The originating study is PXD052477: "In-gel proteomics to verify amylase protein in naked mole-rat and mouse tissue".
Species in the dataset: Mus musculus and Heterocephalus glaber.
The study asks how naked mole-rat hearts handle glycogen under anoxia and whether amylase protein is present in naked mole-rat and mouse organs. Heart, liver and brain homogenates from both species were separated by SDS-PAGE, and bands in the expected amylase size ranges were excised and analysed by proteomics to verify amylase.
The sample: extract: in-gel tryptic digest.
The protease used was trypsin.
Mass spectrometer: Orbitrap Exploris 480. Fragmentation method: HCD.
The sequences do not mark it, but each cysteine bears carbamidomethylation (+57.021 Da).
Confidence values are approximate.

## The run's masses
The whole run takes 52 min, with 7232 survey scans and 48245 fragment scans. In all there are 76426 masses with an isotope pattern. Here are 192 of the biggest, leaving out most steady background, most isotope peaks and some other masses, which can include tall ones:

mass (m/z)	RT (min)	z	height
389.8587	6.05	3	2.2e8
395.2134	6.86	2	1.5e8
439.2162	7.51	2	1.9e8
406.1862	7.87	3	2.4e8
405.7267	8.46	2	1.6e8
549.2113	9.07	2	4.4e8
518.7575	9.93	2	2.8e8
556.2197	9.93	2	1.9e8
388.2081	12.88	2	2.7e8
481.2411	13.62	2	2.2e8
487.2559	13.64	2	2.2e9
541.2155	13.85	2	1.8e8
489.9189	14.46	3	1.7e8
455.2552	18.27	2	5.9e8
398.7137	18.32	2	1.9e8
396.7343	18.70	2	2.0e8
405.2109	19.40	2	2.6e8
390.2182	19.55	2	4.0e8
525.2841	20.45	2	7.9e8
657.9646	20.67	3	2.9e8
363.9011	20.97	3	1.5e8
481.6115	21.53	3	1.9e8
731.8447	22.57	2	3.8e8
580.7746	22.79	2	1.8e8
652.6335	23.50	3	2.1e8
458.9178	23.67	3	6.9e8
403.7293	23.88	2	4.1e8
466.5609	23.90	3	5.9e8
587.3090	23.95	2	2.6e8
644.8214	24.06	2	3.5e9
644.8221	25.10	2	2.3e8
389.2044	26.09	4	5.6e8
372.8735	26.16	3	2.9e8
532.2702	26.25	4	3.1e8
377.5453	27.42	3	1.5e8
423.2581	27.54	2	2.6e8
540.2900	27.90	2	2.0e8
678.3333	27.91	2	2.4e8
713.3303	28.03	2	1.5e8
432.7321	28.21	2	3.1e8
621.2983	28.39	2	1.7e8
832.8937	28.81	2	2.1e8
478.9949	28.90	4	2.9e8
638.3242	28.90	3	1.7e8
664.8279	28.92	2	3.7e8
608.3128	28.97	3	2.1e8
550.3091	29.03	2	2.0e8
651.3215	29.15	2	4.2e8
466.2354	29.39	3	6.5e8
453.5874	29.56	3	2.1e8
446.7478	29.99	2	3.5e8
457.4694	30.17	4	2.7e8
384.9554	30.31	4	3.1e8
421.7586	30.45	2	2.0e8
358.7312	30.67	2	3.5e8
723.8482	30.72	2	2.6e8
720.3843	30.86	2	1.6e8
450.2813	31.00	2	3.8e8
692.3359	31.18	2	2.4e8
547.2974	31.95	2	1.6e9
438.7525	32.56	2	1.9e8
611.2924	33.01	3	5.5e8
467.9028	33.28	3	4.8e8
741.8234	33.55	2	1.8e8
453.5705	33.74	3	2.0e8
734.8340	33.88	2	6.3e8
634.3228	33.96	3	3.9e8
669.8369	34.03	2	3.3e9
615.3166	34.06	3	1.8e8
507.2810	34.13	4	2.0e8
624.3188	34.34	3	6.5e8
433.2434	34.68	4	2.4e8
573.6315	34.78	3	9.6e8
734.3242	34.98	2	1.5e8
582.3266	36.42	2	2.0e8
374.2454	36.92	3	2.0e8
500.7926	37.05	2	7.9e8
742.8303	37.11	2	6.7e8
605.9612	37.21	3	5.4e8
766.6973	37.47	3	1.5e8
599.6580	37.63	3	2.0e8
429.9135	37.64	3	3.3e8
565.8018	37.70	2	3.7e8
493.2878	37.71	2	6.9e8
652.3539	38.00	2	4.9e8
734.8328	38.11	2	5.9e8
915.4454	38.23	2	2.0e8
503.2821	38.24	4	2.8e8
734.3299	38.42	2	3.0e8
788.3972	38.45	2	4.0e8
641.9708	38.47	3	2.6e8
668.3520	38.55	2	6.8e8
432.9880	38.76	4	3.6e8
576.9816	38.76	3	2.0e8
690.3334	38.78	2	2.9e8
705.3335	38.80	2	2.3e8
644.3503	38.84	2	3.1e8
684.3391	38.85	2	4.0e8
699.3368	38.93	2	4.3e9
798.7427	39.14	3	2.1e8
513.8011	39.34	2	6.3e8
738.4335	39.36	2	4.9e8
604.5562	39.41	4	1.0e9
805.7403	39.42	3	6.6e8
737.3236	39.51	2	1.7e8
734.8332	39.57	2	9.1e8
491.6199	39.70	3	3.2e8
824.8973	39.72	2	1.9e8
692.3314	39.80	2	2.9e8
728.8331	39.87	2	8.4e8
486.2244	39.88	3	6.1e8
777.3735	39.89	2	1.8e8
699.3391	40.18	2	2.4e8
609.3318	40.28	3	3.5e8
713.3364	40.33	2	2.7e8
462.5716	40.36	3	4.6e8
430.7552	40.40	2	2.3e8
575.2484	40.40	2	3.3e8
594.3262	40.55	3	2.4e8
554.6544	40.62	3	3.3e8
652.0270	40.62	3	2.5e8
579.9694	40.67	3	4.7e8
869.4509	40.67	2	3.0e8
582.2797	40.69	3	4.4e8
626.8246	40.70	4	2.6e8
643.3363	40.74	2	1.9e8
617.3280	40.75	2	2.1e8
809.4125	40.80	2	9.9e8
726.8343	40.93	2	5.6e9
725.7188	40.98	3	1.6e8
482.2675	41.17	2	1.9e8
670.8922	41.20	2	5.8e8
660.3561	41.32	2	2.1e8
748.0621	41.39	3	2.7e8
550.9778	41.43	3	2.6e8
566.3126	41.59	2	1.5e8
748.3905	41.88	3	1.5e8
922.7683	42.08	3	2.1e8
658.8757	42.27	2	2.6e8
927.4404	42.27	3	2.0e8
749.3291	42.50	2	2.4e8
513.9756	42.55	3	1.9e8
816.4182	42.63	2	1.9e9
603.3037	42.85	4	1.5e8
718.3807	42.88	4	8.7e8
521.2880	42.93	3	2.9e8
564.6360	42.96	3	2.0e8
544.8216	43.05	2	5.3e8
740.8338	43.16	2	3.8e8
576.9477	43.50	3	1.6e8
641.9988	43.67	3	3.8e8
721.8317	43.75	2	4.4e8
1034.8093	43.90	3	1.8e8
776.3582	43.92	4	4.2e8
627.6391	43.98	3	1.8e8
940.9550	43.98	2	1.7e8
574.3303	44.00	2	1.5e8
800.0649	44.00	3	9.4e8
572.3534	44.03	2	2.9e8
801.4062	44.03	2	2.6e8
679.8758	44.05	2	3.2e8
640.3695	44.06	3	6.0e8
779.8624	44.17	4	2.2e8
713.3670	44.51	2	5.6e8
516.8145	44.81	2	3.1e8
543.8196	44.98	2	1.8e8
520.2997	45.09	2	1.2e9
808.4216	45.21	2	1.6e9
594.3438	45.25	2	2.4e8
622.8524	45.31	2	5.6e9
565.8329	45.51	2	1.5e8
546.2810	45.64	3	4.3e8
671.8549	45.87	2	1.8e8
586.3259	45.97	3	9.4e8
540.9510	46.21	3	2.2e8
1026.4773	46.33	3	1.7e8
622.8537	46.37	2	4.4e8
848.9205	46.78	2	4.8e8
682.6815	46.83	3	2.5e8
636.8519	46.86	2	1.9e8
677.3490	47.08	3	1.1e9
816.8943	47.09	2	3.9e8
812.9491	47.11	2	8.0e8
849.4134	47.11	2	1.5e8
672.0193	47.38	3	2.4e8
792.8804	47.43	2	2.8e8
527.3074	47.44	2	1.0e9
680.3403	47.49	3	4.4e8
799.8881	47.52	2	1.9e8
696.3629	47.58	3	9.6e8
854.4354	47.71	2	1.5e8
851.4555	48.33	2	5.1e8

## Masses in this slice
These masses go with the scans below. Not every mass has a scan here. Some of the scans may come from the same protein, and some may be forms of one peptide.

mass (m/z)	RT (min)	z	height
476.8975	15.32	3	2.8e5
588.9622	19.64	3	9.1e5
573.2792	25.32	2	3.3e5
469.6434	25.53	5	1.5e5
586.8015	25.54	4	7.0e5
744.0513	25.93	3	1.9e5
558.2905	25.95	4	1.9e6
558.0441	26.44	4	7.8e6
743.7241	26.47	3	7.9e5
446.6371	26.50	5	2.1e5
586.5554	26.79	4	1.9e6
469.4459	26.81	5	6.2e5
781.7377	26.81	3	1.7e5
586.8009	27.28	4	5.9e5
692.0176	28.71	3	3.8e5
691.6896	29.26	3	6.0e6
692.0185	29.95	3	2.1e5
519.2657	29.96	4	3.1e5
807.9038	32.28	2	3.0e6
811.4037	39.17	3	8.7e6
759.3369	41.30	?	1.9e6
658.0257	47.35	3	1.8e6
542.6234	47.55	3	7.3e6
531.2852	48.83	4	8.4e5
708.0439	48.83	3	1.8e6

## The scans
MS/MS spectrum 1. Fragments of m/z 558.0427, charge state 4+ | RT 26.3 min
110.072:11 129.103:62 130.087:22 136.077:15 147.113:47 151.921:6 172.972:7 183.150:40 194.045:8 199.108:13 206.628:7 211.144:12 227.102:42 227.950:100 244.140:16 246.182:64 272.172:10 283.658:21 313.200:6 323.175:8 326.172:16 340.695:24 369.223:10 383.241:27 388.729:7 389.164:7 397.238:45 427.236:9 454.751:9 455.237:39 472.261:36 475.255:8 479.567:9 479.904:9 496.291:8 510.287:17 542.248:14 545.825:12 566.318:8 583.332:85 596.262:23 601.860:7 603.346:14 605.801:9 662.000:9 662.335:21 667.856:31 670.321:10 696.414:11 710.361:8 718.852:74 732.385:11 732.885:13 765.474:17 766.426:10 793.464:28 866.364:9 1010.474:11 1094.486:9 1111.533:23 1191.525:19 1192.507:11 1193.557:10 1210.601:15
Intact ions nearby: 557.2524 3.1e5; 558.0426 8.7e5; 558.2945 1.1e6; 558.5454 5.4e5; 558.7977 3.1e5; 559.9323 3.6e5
Peak assignments: y1 +K (147.113); y2 +V (246.182); y4 +ND (475.255); y5 +K (603.346); y8 +DEY (1010.474); y9 +T (1111.533); y10 +V (1210.601); y10^2+ (605.801); y11^2+ +E (670.321); y12^2+ +P (718.852); y12^3+ (479.567); b2 +RS (244.140); b4 +PN (455.237); b5 +K (583.332); b6^2+ +P (340.695); b7 +L (793.464); b7^2+ (397.238); b9^2+ +PE (510.287); b12^2+ +VTD (667.856); b13^2+ +E (732.385); b17^3+ (662.000); y1-18 (129.103); y1-17 (130.087); y9-17 (1094.486); y10-17 (1193.557); b5-17^2+ (283.658); b7-17^2+ (388.729); a3 (313.200); a7 (765.474); int(PL-28) (183.150); int(PE-28) (199.108); int(PL) (211.144); int(PE) (227.102); int(PEV) (326.172); int(PEVTD) (542.248); Imm-Y (136.077); y12^3+ M+1 (479.904); b13^2+ M+1 (732.885)
Putative IDs:
  RSPNKPLPEVTDEYKNDVK: 99%
Protein: Lupus La protein homolog (Ssb, G5C8P9, Heterocephalus glaber)

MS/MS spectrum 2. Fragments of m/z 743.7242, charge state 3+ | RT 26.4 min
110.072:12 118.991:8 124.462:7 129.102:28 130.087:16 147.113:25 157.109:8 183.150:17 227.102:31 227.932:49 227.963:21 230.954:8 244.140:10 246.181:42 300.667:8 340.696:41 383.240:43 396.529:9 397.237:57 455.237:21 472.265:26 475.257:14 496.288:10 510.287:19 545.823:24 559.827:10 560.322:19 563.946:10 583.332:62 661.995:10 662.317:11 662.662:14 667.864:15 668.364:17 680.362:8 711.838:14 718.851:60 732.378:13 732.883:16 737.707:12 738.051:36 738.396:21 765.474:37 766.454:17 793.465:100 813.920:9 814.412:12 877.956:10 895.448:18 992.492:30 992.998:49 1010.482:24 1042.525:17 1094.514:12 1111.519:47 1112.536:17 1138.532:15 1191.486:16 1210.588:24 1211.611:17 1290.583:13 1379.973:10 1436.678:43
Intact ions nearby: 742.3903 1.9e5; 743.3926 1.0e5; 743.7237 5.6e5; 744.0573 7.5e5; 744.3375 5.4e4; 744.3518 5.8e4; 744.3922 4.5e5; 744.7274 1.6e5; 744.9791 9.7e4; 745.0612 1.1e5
The same neutral mass as scan 1, at another charge and at about the same time. Recurring here: that scan's b13^2+, y1, y2, y4, y8, y9, y10 and y12^2+.
Peak assignments: y1 +K (147.113); y2 +V (246.181); y4 +ND (475.257); y7 +EYK (895.448); y8 +D (1010.482); y9 +T (1111.519); y10 +V (1210.588); y12 +PE (1436.678); y12^2+ (718.851); b2 +RS (244.140); b4 +PN (455.237); b5 +K (583.332); b6^2+ +P (340.696); b7 +L (793.465); b7^2+ (397.237); b9^2+ +PE (510.287); b10^2+ +V (559.827); b12^2+ +TD (667.864); b13^2+ +E (732.378); b14^2+ +Y (813.920); b15^2+ +K (877.956); b17^2+ +ND (992.492); y1-18 (129.102); y1-17 (130.087); y9-17 (1094.514); a7 (765.474); parent-18^3+ (737.707); parent-17^3+ (738.051); int(PE) (227.102); b12^2+ M+1 (668.364); b13^2+ M+1 (732.883); b17^2+ M+1 (992.998)
Putative IDs:
  RSPNKPLPEVTDEYKNDVK: 99%
Protein: Lupus La protein homolog (Ssb, G5C8P9, Heterocephalus glaber)

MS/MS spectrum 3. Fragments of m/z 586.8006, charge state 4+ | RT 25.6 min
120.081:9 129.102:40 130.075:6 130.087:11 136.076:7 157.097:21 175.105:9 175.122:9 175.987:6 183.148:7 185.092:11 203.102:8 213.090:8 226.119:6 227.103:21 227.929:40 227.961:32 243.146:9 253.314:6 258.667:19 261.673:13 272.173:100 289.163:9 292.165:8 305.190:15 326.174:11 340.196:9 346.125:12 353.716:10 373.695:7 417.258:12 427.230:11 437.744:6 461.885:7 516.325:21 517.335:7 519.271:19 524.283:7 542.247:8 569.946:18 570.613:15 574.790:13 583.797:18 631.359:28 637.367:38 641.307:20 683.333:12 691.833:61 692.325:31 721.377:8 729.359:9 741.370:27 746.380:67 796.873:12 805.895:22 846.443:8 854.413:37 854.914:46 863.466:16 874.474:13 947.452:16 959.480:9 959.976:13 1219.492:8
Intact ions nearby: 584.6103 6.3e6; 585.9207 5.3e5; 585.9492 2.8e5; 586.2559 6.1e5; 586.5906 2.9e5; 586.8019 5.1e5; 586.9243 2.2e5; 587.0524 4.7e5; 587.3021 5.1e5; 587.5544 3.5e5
Peak assignments: y1 +R (175.122); y2 +N (289.163); y3 +K (417.258); y4 +V (516.325); y4^2+ (258.667); y5 +D (631.359); y6 +N(deam) (746.380); y6^2+ (373.695); y7 +K (874.474); y7^2+ (437.744); y7^3+ (292.165); y8^2+ +Y (519.271); y9^2+ +E (583.797); y10^2+ +D (641.307); y11^2+ +T (691.833); y12^2+ +V (741.370); y13^2+ +E (805.895); y14^2+ +P (854.413); y14^3+ (569.946); y16^2+ +PL (959.480); b2 +SP (185.092); b4 +NK (427.230); b5 +P (524.283); b6 +L (637.367); b8 +PE (863.466); y6-17 (729.359); y9-18^2+ (574.790); y13-18^2+ (796.873); b8-17 (846.443); a2 (157.097); int(PE) (227.103); int(NK) (243.146); int(PEV) (326.174); int(PNK) (340.196); int(TDE) (346.125); int(PEVTD) (542.247); Imm-Y (136.076); y14^2+ M+1 (854.914); y16^2+ M+1 (959.976)
Putative IDs:
  SPNKPLPEVTDEYKN(deam)DVKNR: 99%
Protein: Lupus La protein homolog (Ssb, G5C8P9, Heterocephalus glaber)

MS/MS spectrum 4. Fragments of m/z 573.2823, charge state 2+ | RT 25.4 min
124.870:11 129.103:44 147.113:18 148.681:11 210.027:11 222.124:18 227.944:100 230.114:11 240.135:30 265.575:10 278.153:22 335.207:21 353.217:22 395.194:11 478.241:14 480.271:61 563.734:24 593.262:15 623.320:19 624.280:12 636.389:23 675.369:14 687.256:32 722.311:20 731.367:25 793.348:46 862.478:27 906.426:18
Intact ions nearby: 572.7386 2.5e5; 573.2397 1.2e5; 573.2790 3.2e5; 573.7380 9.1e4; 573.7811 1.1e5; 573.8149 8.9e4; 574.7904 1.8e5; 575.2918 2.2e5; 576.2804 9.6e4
Peak assignments: y1 +K (147.113); y2 +M (278.153); y4 +AE (478.241); y5 +D (593.262); y6 +E (722.311); y7 +A (793.348); y8 +L (906.426); b2 +(pyro)-QK (240.135); b3 +L (353.217); y1-18 (129.103); b2-18 (222.124); b3-18 (335.207)
Putative IDs:
  (pyro)-QKLAEDAEMK: 99%
Protein: Lupus La protein homolog (Ssb, G5C8P9, Heterocephalus glaber)

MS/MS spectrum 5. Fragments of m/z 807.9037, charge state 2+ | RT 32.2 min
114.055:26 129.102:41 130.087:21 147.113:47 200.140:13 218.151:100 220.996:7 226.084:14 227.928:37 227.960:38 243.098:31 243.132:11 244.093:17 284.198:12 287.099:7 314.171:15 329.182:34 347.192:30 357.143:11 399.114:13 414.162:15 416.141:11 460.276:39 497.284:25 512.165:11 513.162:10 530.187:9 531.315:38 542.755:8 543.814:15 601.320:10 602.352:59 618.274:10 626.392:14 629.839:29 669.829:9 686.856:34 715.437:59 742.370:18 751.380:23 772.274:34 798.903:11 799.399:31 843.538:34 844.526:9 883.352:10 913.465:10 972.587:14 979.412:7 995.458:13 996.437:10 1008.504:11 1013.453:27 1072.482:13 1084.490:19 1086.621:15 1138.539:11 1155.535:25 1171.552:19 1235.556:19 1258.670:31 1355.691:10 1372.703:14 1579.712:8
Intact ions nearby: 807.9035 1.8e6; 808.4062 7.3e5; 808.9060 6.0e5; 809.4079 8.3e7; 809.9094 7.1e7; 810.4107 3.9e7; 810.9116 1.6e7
Peak assignments: y1 +K (147.113); y2 +A (218.151); y3 +E (347.192); y4 +L (460.276); y5 +A (531.315); y6 +A (602.352); y7 +L (715.437); y8 +K (843.538); y9 +E (972.587); y10 +N (1086.621); y10^2+ (543.814); y11^2+ +D (601.320); y12 +G (1258.670); y12^2+ (629.839); y13 +N (1372.703); y13^2+ (686.856); y14^2+ +E (751.380); b1 +(ac)-A (114.055); b2 +E (243.098); b3 +N (357.143); b4 +G (414.162); b7 +DNE (772.274); b9 +KL (1013.453); b10 +A (1084.490); b10^2+ (542.755); b11 +A (1155.535); y1-18 (129.102); y1-17 (130.087); y2-18 (200.140); y3-18 (329.182); y13-17 (1355.691); y14-18^2+ (742.370); b5-17 (512.165); b8-17 (883.352); b9-18 (995.458); b9-17 (996.437); parent-18^2+ (798.903); parent-17^2+ (799.399); int(EN-18) (226.084); int(EN) (244.093); int(NGD) (287.099); int(ALE) (314.171); int(ENGD) (416.141)
Putative IDs:
  (ac)-AENGDNEKLAALEAK: 99%
Protein: Lupus La protein homolog (Ssb, G5C8P9, Heterocephalus glaber)

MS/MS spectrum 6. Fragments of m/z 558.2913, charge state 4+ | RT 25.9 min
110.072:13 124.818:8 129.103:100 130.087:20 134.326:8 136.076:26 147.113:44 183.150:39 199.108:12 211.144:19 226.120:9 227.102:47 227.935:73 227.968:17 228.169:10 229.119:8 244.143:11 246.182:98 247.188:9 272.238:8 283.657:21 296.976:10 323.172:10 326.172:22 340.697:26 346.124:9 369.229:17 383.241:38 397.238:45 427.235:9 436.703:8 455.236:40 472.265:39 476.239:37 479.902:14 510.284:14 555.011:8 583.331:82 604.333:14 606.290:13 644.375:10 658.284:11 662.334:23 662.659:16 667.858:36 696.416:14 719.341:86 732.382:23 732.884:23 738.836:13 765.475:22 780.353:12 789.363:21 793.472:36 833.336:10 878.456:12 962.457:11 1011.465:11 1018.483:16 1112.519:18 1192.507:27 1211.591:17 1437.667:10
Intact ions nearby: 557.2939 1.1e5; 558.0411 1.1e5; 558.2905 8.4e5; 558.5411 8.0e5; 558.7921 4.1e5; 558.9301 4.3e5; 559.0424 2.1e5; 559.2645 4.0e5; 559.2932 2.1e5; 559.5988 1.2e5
Compared with scan 2, the neutral mass is about 0.99 Da heavier. Shared peaks include that scan's b6^2+, b7, b7^2+, b9^2+, b12^2+, b13^2+, y1 and y2. Shifted by that mass: scan 2's y4 to 476.239, y8 to 1011.465, y9 to 1112.519, y10 to 1211.591, y12 to 1437.667.
Peak assignments: y1 +K (147.113); y2 +V (246.182); y4 +N(deam)D (476.239); y5 +K (604.333); y8 +DEY (1011.465); y9 +T (1112.519); y10 +V (1211.591); y10^2+ (606.290); y12 +PE (1437.667); y12^2+ (719.341); y12^3+ (479.902); b2 +RS (244.143); b4 +PN (455.236); b5 +K (583.331); b6^2+ +P (340.697); b7 +L (793.472); b7^2+ (397.238); b9^2+ +PE (510.284); b12^2+ +VTD (667.858); b13^2+ +E (732.382); b17^3+ (662.334); y1-18 (129.103); y1-17 (130.087); y2-18 (228.169); b5-17^2+ (283.657); a7 (765.475); int(PL-28) (183.150); int(PE-28) (199.108); int(PL) (211.144); int(PE) (227.102); int(EV) (229.119); int(PEV) (326.172); int(TDE) (346.124); Imm-Y (136.076); b13^2+ M+1 (732.884)
Putative IDs:
  RSPNKPLPEVTDEYKN(deam)DVK: 95%
Protein: Lupus La protein homolog (Ssb, G5C8P9, Heterocephalus glaber)

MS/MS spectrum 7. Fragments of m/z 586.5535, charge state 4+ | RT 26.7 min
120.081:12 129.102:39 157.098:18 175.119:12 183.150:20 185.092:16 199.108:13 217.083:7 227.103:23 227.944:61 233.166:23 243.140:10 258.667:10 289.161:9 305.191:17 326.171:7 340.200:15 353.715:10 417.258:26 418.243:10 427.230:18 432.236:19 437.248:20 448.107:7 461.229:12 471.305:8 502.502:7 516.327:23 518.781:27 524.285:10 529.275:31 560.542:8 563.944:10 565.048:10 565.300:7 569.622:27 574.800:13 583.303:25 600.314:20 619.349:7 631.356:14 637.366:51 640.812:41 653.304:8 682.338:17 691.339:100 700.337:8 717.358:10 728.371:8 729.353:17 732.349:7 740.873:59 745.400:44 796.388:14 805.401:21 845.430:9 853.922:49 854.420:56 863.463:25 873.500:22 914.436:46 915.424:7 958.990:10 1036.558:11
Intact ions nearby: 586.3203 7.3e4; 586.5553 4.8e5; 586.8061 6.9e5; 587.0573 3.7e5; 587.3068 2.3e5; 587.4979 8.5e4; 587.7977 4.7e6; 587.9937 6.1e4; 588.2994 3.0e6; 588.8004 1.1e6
Against scan 3, this peptide measures about 0.99 Da lighter. Shared peaks include that scan's b6, b8, y1, y2, y3, y4, y4^2+ and y5. Moved by the same mass, divided by the ion's charge: scan 3's y6 to 745.400, y7 to 873.500, y7^2+ to 437.248, y8^2+ to 518.781, y9^2+ to 583.303.
Peak assignments: y1 +R (175.119); y2 +N (289.161); y3 +K (417.258); y4 +V (516.327); y4^2+ (258.667); y5 +D (631.356); y6 +N (745.400); y7 +K (873.500); y7^2+ (437.248); y8 +Y (1036.558); y8^2+ (518.781); y9^2+ +E (583.303); y10^2+ +D (640.812); y11^2+ +T (691.339); y11^3+ (461.229); y12^2+ +V (740.873); y13^2+ +E (805.401); y14^2+ +P (853.922); y14^3+ (569.622); y16^2+ +PL (958.990); b2 +SP (185.092); b4 +NK (427.230); b5 +P (524.285); b6 +L (637.366); b8 +PE (863.463); b8^2+ (432.236); b16^2+ (914.436); y6-17 (728.371); y11-18^2+ (682.338); y13-18^2+ (796.388); b6-18 (619.349); a2 (157.098); int(PE-28) (199.108); int(TD) (217.083); int(PE) (227.103); int(PEV) (326.171); int(PNK) (340.200); y14^2+ M+1 (854.420)
Putative IDs:
  SPNKPLPEVTDEYKNDVKNR: 99%
Protein: Lupus La protein homolog (Ssb, G5C8P9, Heterocephalus glaber)

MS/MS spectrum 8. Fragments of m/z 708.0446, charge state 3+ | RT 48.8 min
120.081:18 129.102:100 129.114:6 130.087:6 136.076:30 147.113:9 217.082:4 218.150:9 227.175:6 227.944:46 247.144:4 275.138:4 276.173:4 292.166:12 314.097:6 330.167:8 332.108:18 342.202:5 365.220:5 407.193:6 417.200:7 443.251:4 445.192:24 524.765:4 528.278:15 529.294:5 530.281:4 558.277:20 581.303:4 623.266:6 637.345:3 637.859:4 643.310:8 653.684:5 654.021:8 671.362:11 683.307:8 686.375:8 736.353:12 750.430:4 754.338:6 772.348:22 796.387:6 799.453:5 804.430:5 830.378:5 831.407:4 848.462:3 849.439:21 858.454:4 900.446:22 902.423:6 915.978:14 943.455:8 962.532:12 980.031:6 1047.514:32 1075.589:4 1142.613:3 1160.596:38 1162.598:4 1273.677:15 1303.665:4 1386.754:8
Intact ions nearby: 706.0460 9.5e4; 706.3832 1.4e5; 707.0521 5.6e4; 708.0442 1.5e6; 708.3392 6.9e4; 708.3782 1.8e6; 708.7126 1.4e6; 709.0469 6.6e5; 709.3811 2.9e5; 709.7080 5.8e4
Peak assignments: y1 +K (147.113); y2 +A (218.150); y3 +F (365.220); y4 +Y (528.278); y5 +D (643.310); y6 +E (772.348); y7 +K (900.446); y8 +F (1047.514); y9 +L (1160.596); y10 +I (1273.677); y10^2+ (637.345); y11 +L (1386.754); y12^2+ +L (750.430); y14^2+ +TD (858.454); y15^2+ +D (915.978); y16^2+ +K (980.031); y16^3+ (653.684); b2 +YK (292.166); b3 +D (407.193); b5 +TD (623.266); b6 +L (736.353); b7 +L (849.439); b8 +I (962.532); b9 +L (1075.589); y1-18 (129.102); y1-17 (130.087); y6-18 (754.338); b2-17 (275.138); b9-18^2+ (529.294); int(DT) (217.082); int(LL) (227.175); int(FK) (276.173); int(DTD-18) (314.097); int(TDL) (330.167); int(DTD) (332.108); int(DLL) (342.202); int(TDLL) (443.251); int(DTDL) (445.192); Imm-F (120.081); Imm-Y (136.076); y16^3+ M+1 (654.021)
Putative IDs:
  YKDTDLLILFKEDYFAK: 99%
Protein: Lupus La protein homolog (Ssb, G5C8P9, Heterocephalus glaber)

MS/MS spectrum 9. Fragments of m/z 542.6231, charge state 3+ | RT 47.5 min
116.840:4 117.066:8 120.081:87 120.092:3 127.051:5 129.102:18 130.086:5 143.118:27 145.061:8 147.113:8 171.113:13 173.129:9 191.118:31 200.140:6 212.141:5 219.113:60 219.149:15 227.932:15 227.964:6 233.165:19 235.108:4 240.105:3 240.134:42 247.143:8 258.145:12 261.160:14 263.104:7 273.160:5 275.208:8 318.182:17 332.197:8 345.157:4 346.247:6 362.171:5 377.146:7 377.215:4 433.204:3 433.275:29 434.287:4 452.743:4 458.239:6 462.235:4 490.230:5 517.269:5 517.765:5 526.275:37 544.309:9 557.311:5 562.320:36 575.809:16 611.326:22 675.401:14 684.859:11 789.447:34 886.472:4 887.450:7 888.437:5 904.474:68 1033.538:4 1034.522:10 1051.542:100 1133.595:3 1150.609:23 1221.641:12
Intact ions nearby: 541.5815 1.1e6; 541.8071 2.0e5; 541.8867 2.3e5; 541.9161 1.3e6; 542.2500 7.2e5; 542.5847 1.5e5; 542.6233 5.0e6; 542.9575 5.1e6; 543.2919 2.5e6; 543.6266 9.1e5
Peak assignments: y1 +K (147.113); y2 +K (275.208); y3 +A (346.247); y4 +S (433.275); y5 +E (562.320); y6 +I (675.401); y7 +N (789.447); y8 +D (904.474); y8^2+ (452.743); y9 +F (1051.542); y9^2+ (526.275); y10 +V (1150.609); y10^2+ (575.809); y11 +A (1221.641); y11^2+ (611.326); y12^2+ +F (684.859); b2 +GS (145.061); b3 +I (258.145); y1-18 (129.102); y1-17 (130.086); y5-18 (544.309); y8-18 (886.472); y8-17 (887.450); y9-18 (1033.538); y9-17 (1034.522); y9-18^2+ (517.269); y9-17^2+ (517.765); y10-17 (1133.595); b2-18 (127.051); b3-18 (240.134); b5-18 (458.239); b6-18 (557.311); a2 (117.066); int(AV-28) (143.118); int(AV) (171.113); int(FA-28) (191.118); int(AK) (200.140); int(FA) (219.113); int(VF-28) (219.149); int(IF-28) (233.165); int(FD-28) (235.108); int(VF) (247.143); int(IF) (261.160); int(FD) (263.104); int(FAV) (318.182); int(IFA) (332.197); int(VFD) (362.171); int(FDN) (377.146); int(FDNI) (490.230); Imm-F (120.081)
Putative IDs:
  GSIFAVFDNIESAKK: 99%
Protein: Lupus La protein homolog (Ssb, G5C8P9, Heterocephalus glaber)

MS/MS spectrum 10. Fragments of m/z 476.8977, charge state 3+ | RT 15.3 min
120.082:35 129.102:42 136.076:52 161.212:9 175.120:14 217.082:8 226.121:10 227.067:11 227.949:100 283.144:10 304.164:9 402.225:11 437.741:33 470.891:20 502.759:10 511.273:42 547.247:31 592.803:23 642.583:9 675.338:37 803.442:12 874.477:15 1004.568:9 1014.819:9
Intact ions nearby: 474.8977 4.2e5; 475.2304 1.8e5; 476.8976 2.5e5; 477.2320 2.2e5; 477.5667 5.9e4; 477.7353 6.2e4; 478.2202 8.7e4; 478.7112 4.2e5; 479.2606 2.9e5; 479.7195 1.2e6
Peak assignments: y1 +R (175.120); y2 +E (304.164); y4 +NE (547.247); y5 +K (675.338); y6 +K (803.442); y6^2+ (402.225); y7 +A (874.477); y7^2+ (437.741); y8^2+ +F (511.273); y9^2+ +Y (592.803); y8-17^2+ (502.759); b2-18 (227.067); a2 (217.082); parent-18^3+ (470.891); Imm-F (120.082); Imm-Y (136.076)
Putative IDs:
  EDYFAKKNEER: 99%
Protein: Lupus La protein homolog (Ssb, G5C8P9, Heterocephalus glaber)

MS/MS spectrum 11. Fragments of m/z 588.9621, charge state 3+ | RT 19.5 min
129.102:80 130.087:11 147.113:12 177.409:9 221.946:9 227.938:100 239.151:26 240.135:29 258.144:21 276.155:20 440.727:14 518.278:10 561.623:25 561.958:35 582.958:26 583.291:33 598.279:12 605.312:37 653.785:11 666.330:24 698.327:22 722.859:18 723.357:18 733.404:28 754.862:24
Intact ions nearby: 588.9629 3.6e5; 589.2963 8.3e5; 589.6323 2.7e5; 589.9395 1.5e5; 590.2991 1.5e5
Peak assignments: y1 +K (147.113); y2 +E (276.155); y4 +LE (518.278); y5 +S (605.312); y6 +K (733.404); y7^2+ +M(ox) (440.727); y10^2+ +DAE (598.279); y12^2+ +AE (698.327); y13^2+ +L (754.862); y1-18 (129.102); y1-17 (130.087); y2-18 (258.144); y11-18^2+ (653.785); y13-64^2+ (722.859); b2-18 (239.151); b2-17 (240.135); parent-18^3+ (582.958); parent-17^3+ (583.291); y13-64^2+ M+1 (723.357)
Putative IDs:
  QKLAEDAEM(ox)KSLEEK: 99%
Protein: Lupus La protein homolog (Ssb, G5C8P9, Heterocephalus glaber)

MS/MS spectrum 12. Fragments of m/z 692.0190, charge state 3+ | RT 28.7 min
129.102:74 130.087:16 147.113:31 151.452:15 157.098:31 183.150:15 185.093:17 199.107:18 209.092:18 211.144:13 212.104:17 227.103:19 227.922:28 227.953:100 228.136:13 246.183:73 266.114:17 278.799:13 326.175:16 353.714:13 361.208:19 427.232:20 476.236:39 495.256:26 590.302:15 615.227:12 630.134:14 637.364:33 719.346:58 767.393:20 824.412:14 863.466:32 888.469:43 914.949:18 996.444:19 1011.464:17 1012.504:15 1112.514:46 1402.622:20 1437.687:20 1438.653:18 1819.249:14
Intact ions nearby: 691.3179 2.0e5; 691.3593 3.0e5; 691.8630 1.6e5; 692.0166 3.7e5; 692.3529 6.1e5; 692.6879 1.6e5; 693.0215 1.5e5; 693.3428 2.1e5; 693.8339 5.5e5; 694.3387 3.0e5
Relative to scan 6, the neutral mass is about 156.10 Da lighter. Shared peaks include that scan's y1, y2, y4, y8, y9, y12 and y12^2+. Shifted by that mass: scan 6's b5 to 427.232 (b4 here), b7 to 637.364 (b6 here).
Peak assignments: y1 +K (147.113); y2 +V (246.183); y3 +D (361.208); y4 +N(deam) (476.236); y6 +YK (767.393); y8 +DE (1011.464); y9 +T (1112.514); y12 +PEV (1437.687); y12^2+ (719.346); y14^2+ +PL (824.412); y15^2+ +K (888.469); b2 +SP (185.093); b4 +NK (427.232); b6 +PL (637.364); b8 +PE (863.466); b16^2+ (914.949); y1-18 (129.102); y1-17 (130.087); a2 (157.098); int(PL-28) (183.150); int(PE-28) (199.107); int(PE-18) (209.092); int(PL) (211.144); int(PN) (212.104); int(PE) (227.103); int(PEV) (326.175)
Putative IDs:
  SPNKPLPEVTDEYKN(deam)DVK: 99%
Protein: Lupus La protein homolog (Ssb, G5C8P9, Heterocephalus glaber)

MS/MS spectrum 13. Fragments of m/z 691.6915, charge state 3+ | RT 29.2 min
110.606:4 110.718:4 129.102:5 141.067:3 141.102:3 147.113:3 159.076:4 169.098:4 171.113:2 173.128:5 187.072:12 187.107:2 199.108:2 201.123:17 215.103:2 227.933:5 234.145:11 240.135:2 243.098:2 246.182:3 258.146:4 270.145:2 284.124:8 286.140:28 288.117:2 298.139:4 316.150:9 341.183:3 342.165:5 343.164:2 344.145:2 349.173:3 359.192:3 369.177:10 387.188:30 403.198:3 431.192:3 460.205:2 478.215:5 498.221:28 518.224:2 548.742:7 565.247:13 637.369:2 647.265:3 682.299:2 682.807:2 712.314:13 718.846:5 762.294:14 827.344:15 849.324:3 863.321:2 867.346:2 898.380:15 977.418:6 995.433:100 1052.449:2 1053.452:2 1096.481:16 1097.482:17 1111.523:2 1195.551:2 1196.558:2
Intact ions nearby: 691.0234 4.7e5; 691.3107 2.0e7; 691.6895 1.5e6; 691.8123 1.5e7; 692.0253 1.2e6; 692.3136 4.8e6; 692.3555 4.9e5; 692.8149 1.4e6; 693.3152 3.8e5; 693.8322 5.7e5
Against scan 12, this peptide measures about 0.98 Da lighter. Shared peaks include scan 12's b6, y1 and y2. Shifted by that mass, divided by the ion's charge: that scan's y9 to 1111.523, y12^2+ to 718.846.
Peak assignments: y1 +K (147.113); y2 +V (246.182); y9 (1111.523); y12^2+ +PEV (718.846); b6 (637.369); y1-18 (129.102)
Putative IDs:
  SPNKPLPEVTDEYKNDVK: 60%
Protein: Lupus La protein homolog (Ssb, G5C8P9, Heterocephalus glaber), if the peptide is right

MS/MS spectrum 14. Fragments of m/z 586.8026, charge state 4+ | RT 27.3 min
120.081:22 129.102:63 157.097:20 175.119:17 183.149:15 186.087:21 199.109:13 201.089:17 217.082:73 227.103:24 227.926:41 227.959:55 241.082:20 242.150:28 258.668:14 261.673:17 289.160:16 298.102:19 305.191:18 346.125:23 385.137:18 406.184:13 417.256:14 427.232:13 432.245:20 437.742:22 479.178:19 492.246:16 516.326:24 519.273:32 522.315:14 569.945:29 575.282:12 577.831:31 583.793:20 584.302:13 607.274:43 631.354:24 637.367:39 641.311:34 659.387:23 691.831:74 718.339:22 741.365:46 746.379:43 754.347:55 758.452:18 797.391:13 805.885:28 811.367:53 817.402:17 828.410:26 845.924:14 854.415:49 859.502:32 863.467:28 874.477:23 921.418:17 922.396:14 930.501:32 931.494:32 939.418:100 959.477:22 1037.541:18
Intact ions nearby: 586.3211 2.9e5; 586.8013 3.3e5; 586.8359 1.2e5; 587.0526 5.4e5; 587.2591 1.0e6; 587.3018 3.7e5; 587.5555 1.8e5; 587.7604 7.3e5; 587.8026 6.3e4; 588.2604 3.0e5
Same precursor as scan 3, but 2 min later. Shared peaks include that scan's y9^2+, y10^2+, y11^2+, y12^2+, y13^2+, y14^2+, y14^3+ and y16^2+.
Peak assignments: y1 +R (175.119); y2 +N (289.160); y3 +K (417.256); y4 +V (516.326); y4^2+ (258.668); y5 +D (631.354); y6 +N(deam) (746.379); y7 +K (874.477); y7^2+ (437.742); y8 +Y (1037.541); y8^2+ (519.273); y9^2+ +E (583.793); y10^2+ +D (641.311); y11^2+ +T (691.831); y12^2+ +V (741.365); y13^2+ +E (805.885); y14^2+ +P (854.415); y14^3+ (569.945); y16^2+ +PL (959.477); b4 (427.232); b6 +PL (637.367); b8 +PE (863.467); y9-17^2+ (575.282); a2 (157.097); int(TDE) (346.125)
Putative IDs:
  SPNKPLPEVTDEYKN(deam)DVKNR: 99%
Protein: Lupus La protein homolog (Ssb, G5C8P9, Heterocephalus glaber)

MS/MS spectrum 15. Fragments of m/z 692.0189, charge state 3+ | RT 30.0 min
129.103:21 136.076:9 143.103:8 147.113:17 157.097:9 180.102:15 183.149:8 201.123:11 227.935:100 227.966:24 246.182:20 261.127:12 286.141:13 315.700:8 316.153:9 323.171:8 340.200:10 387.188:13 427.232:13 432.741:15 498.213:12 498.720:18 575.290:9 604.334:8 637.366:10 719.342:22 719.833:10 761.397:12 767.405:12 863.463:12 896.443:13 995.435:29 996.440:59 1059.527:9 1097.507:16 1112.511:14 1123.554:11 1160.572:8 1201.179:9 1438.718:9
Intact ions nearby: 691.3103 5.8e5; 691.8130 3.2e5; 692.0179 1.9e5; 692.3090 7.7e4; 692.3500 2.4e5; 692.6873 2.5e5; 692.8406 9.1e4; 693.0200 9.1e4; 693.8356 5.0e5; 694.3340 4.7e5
Same precursor as scan 12. Recurring here: scan 12's b4, b6, b8, y1, y2, y6, y9 and y12^2+.
Peak assignments: y1 +K (147.113); y2 +V (246.182); y5 +KN(deam)D (604.334); y6 +Y (767.405); y7 +E (896.443); y9 +TD (1112.511); y12^2+ +PEV (719.342); b4 (427.232); b6 +PL (637.366); b8 +PE (863.463); y1-18 (129.103); a2 (157.097); int(VTD) (316.153); int(PNK) (340.200); Imm-Y (136.076)
Putative IDs:
  SPNKPLPEVTDEYKN(deam)DVK: 90%
Protein: Lupus La protein homolog (Ssb, G5C8P9, Heterocephalus glaber)

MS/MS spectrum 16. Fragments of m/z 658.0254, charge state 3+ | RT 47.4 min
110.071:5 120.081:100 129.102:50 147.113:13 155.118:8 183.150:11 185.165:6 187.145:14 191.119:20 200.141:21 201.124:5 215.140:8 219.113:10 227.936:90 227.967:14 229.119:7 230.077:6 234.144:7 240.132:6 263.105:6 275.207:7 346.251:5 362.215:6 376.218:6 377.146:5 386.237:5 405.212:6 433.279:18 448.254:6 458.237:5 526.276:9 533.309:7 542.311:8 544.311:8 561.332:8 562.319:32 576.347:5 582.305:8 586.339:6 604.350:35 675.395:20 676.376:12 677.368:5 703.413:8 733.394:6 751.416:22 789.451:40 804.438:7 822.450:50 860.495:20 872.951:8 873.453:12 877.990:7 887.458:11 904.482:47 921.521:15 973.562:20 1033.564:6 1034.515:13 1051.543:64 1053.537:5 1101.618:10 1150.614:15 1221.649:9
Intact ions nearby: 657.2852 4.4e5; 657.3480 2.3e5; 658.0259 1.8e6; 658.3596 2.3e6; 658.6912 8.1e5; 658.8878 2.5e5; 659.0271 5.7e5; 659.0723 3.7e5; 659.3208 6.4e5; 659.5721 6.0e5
Compared with scan 9, the neutral mass is about 346.21 Da heavier. Shared peaks include that scan's y4, y5, y7, y8, y9, y9^2+, y10 and y11. Moved by the same mass: that scan's b3 to 604.350 (b6 here).
Peak assignments: y1 +K (147.113); y2 +K (275.207); y3 +A (346.251); y4 +S (433.279); y5 +E (562.319); y7 +NI (789.451); y8 +D (904.482); y9 +F (1051.543); y9^2+ (526.276); y10 +V (1150.614); y11 +A (1221.649); b2 +AF (219.113); b6 (604.350); b7 +F (751.416); b8 +A (822.450); b9 +V (921.521); y1-18 (129.102); y5-18 (544.311); y8-17 (887.458); y9-17 (1034.515); b6-18 (586.339); b8-18 (804.438); a2 (191.119); int(AK) (200.141); int(SI) (201.124); int(DN) (230.077); int(FD) (263.105); int(FDN) (377.146); int(GSIF) (405.212); Imm-F (120.081)
Putative IDs:
  AFKGSIFAVFDNIESAKK: 99%
Protein: Lupus La protein homolog (Ssb, G5C8P9, Heterocephalus glaber)

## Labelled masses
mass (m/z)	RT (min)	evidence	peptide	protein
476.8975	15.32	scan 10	EDYFAKKNEER	Ssb
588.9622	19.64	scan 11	QKLAEDAEM(ox)KSLEEK	Ssb
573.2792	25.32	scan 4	(pyro)-QKLAEDAEMK	Ssb
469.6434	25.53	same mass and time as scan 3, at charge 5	SPNKPLPEVTDEYKN(deam)DVKNR	Ssb
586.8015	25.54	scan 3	SPNKPLPEVTDEYKN(deam)DVKNR	Ssb
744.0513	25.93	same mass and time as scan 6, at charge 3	RSPNKPLPEVTDEYKN(deam)DVK	Ssb
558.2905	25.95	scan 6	RSPNKPLPEVTDEYKN(deam)DVK	Ssb
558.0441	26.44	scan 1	RSPNKPLPEVTDEYKNDVK	Ssb
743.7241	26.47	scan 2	RSPNKPLPEVTDEYKNDVK	Ssb
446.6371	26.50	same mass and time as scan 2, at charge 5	RSPNKPLPEVTDEYKNDVK	Ssb
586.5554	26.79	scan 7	SPNKPLPEVTDEYKNDVKNR	Ssb
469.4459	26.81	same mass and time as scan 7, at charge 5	SPNKPLPEVTDEYKNDVKNR	Ssb
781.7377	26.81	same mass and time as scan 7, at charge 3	SPNKPLPEVTDEYKNDVKNR	Ssb
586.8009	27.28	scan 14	SPNKPLPEVTDEYKN(deam)DVKNR	Ssb
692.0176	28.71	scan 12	SPNKPLPEVTDEYKN(deam)DVK	Ssb
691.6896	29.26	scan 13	SPNKPLPEVTDEYKNDVK (uncertain)	Ssb, if the peptide is right
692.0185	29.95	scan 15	SPNKPLPEVTDEYKN(deam)DVK	Ssb
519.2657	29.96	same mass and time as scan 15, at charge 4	SPNKPLPEVTDEYKN(deam)DVK	Ssb
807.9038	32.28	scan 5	(ac)-AENGDNEKLAALEAK	Ssb
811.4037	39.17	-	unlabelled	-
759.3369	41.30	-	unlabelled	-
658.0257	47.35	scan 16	AFKGSIFAVFDNIESAKK	Ssb
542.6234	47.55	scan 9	GSIFAVFDNIESAKK	Ssb
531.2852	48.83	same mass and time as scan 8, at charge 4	YKDTDLLILFKEDYFAK	Ssb
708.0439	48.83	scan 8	YKDTDLLILFKEDYFAK	Ssb

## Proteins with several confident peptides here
- Scans 1, 2, 3, 4, 5, 6, 7, 8, 9, 10, 11, 12, 14, 15 and 16: 10 peptides of Lupus La protein homolog (Ssb, G5C8P9, Heterocephalus glaber). These scans cover residues 2-16, 91-111, 149-166, 175-196 and 215-229 of its 405 residues. Scan 13 may belong here too.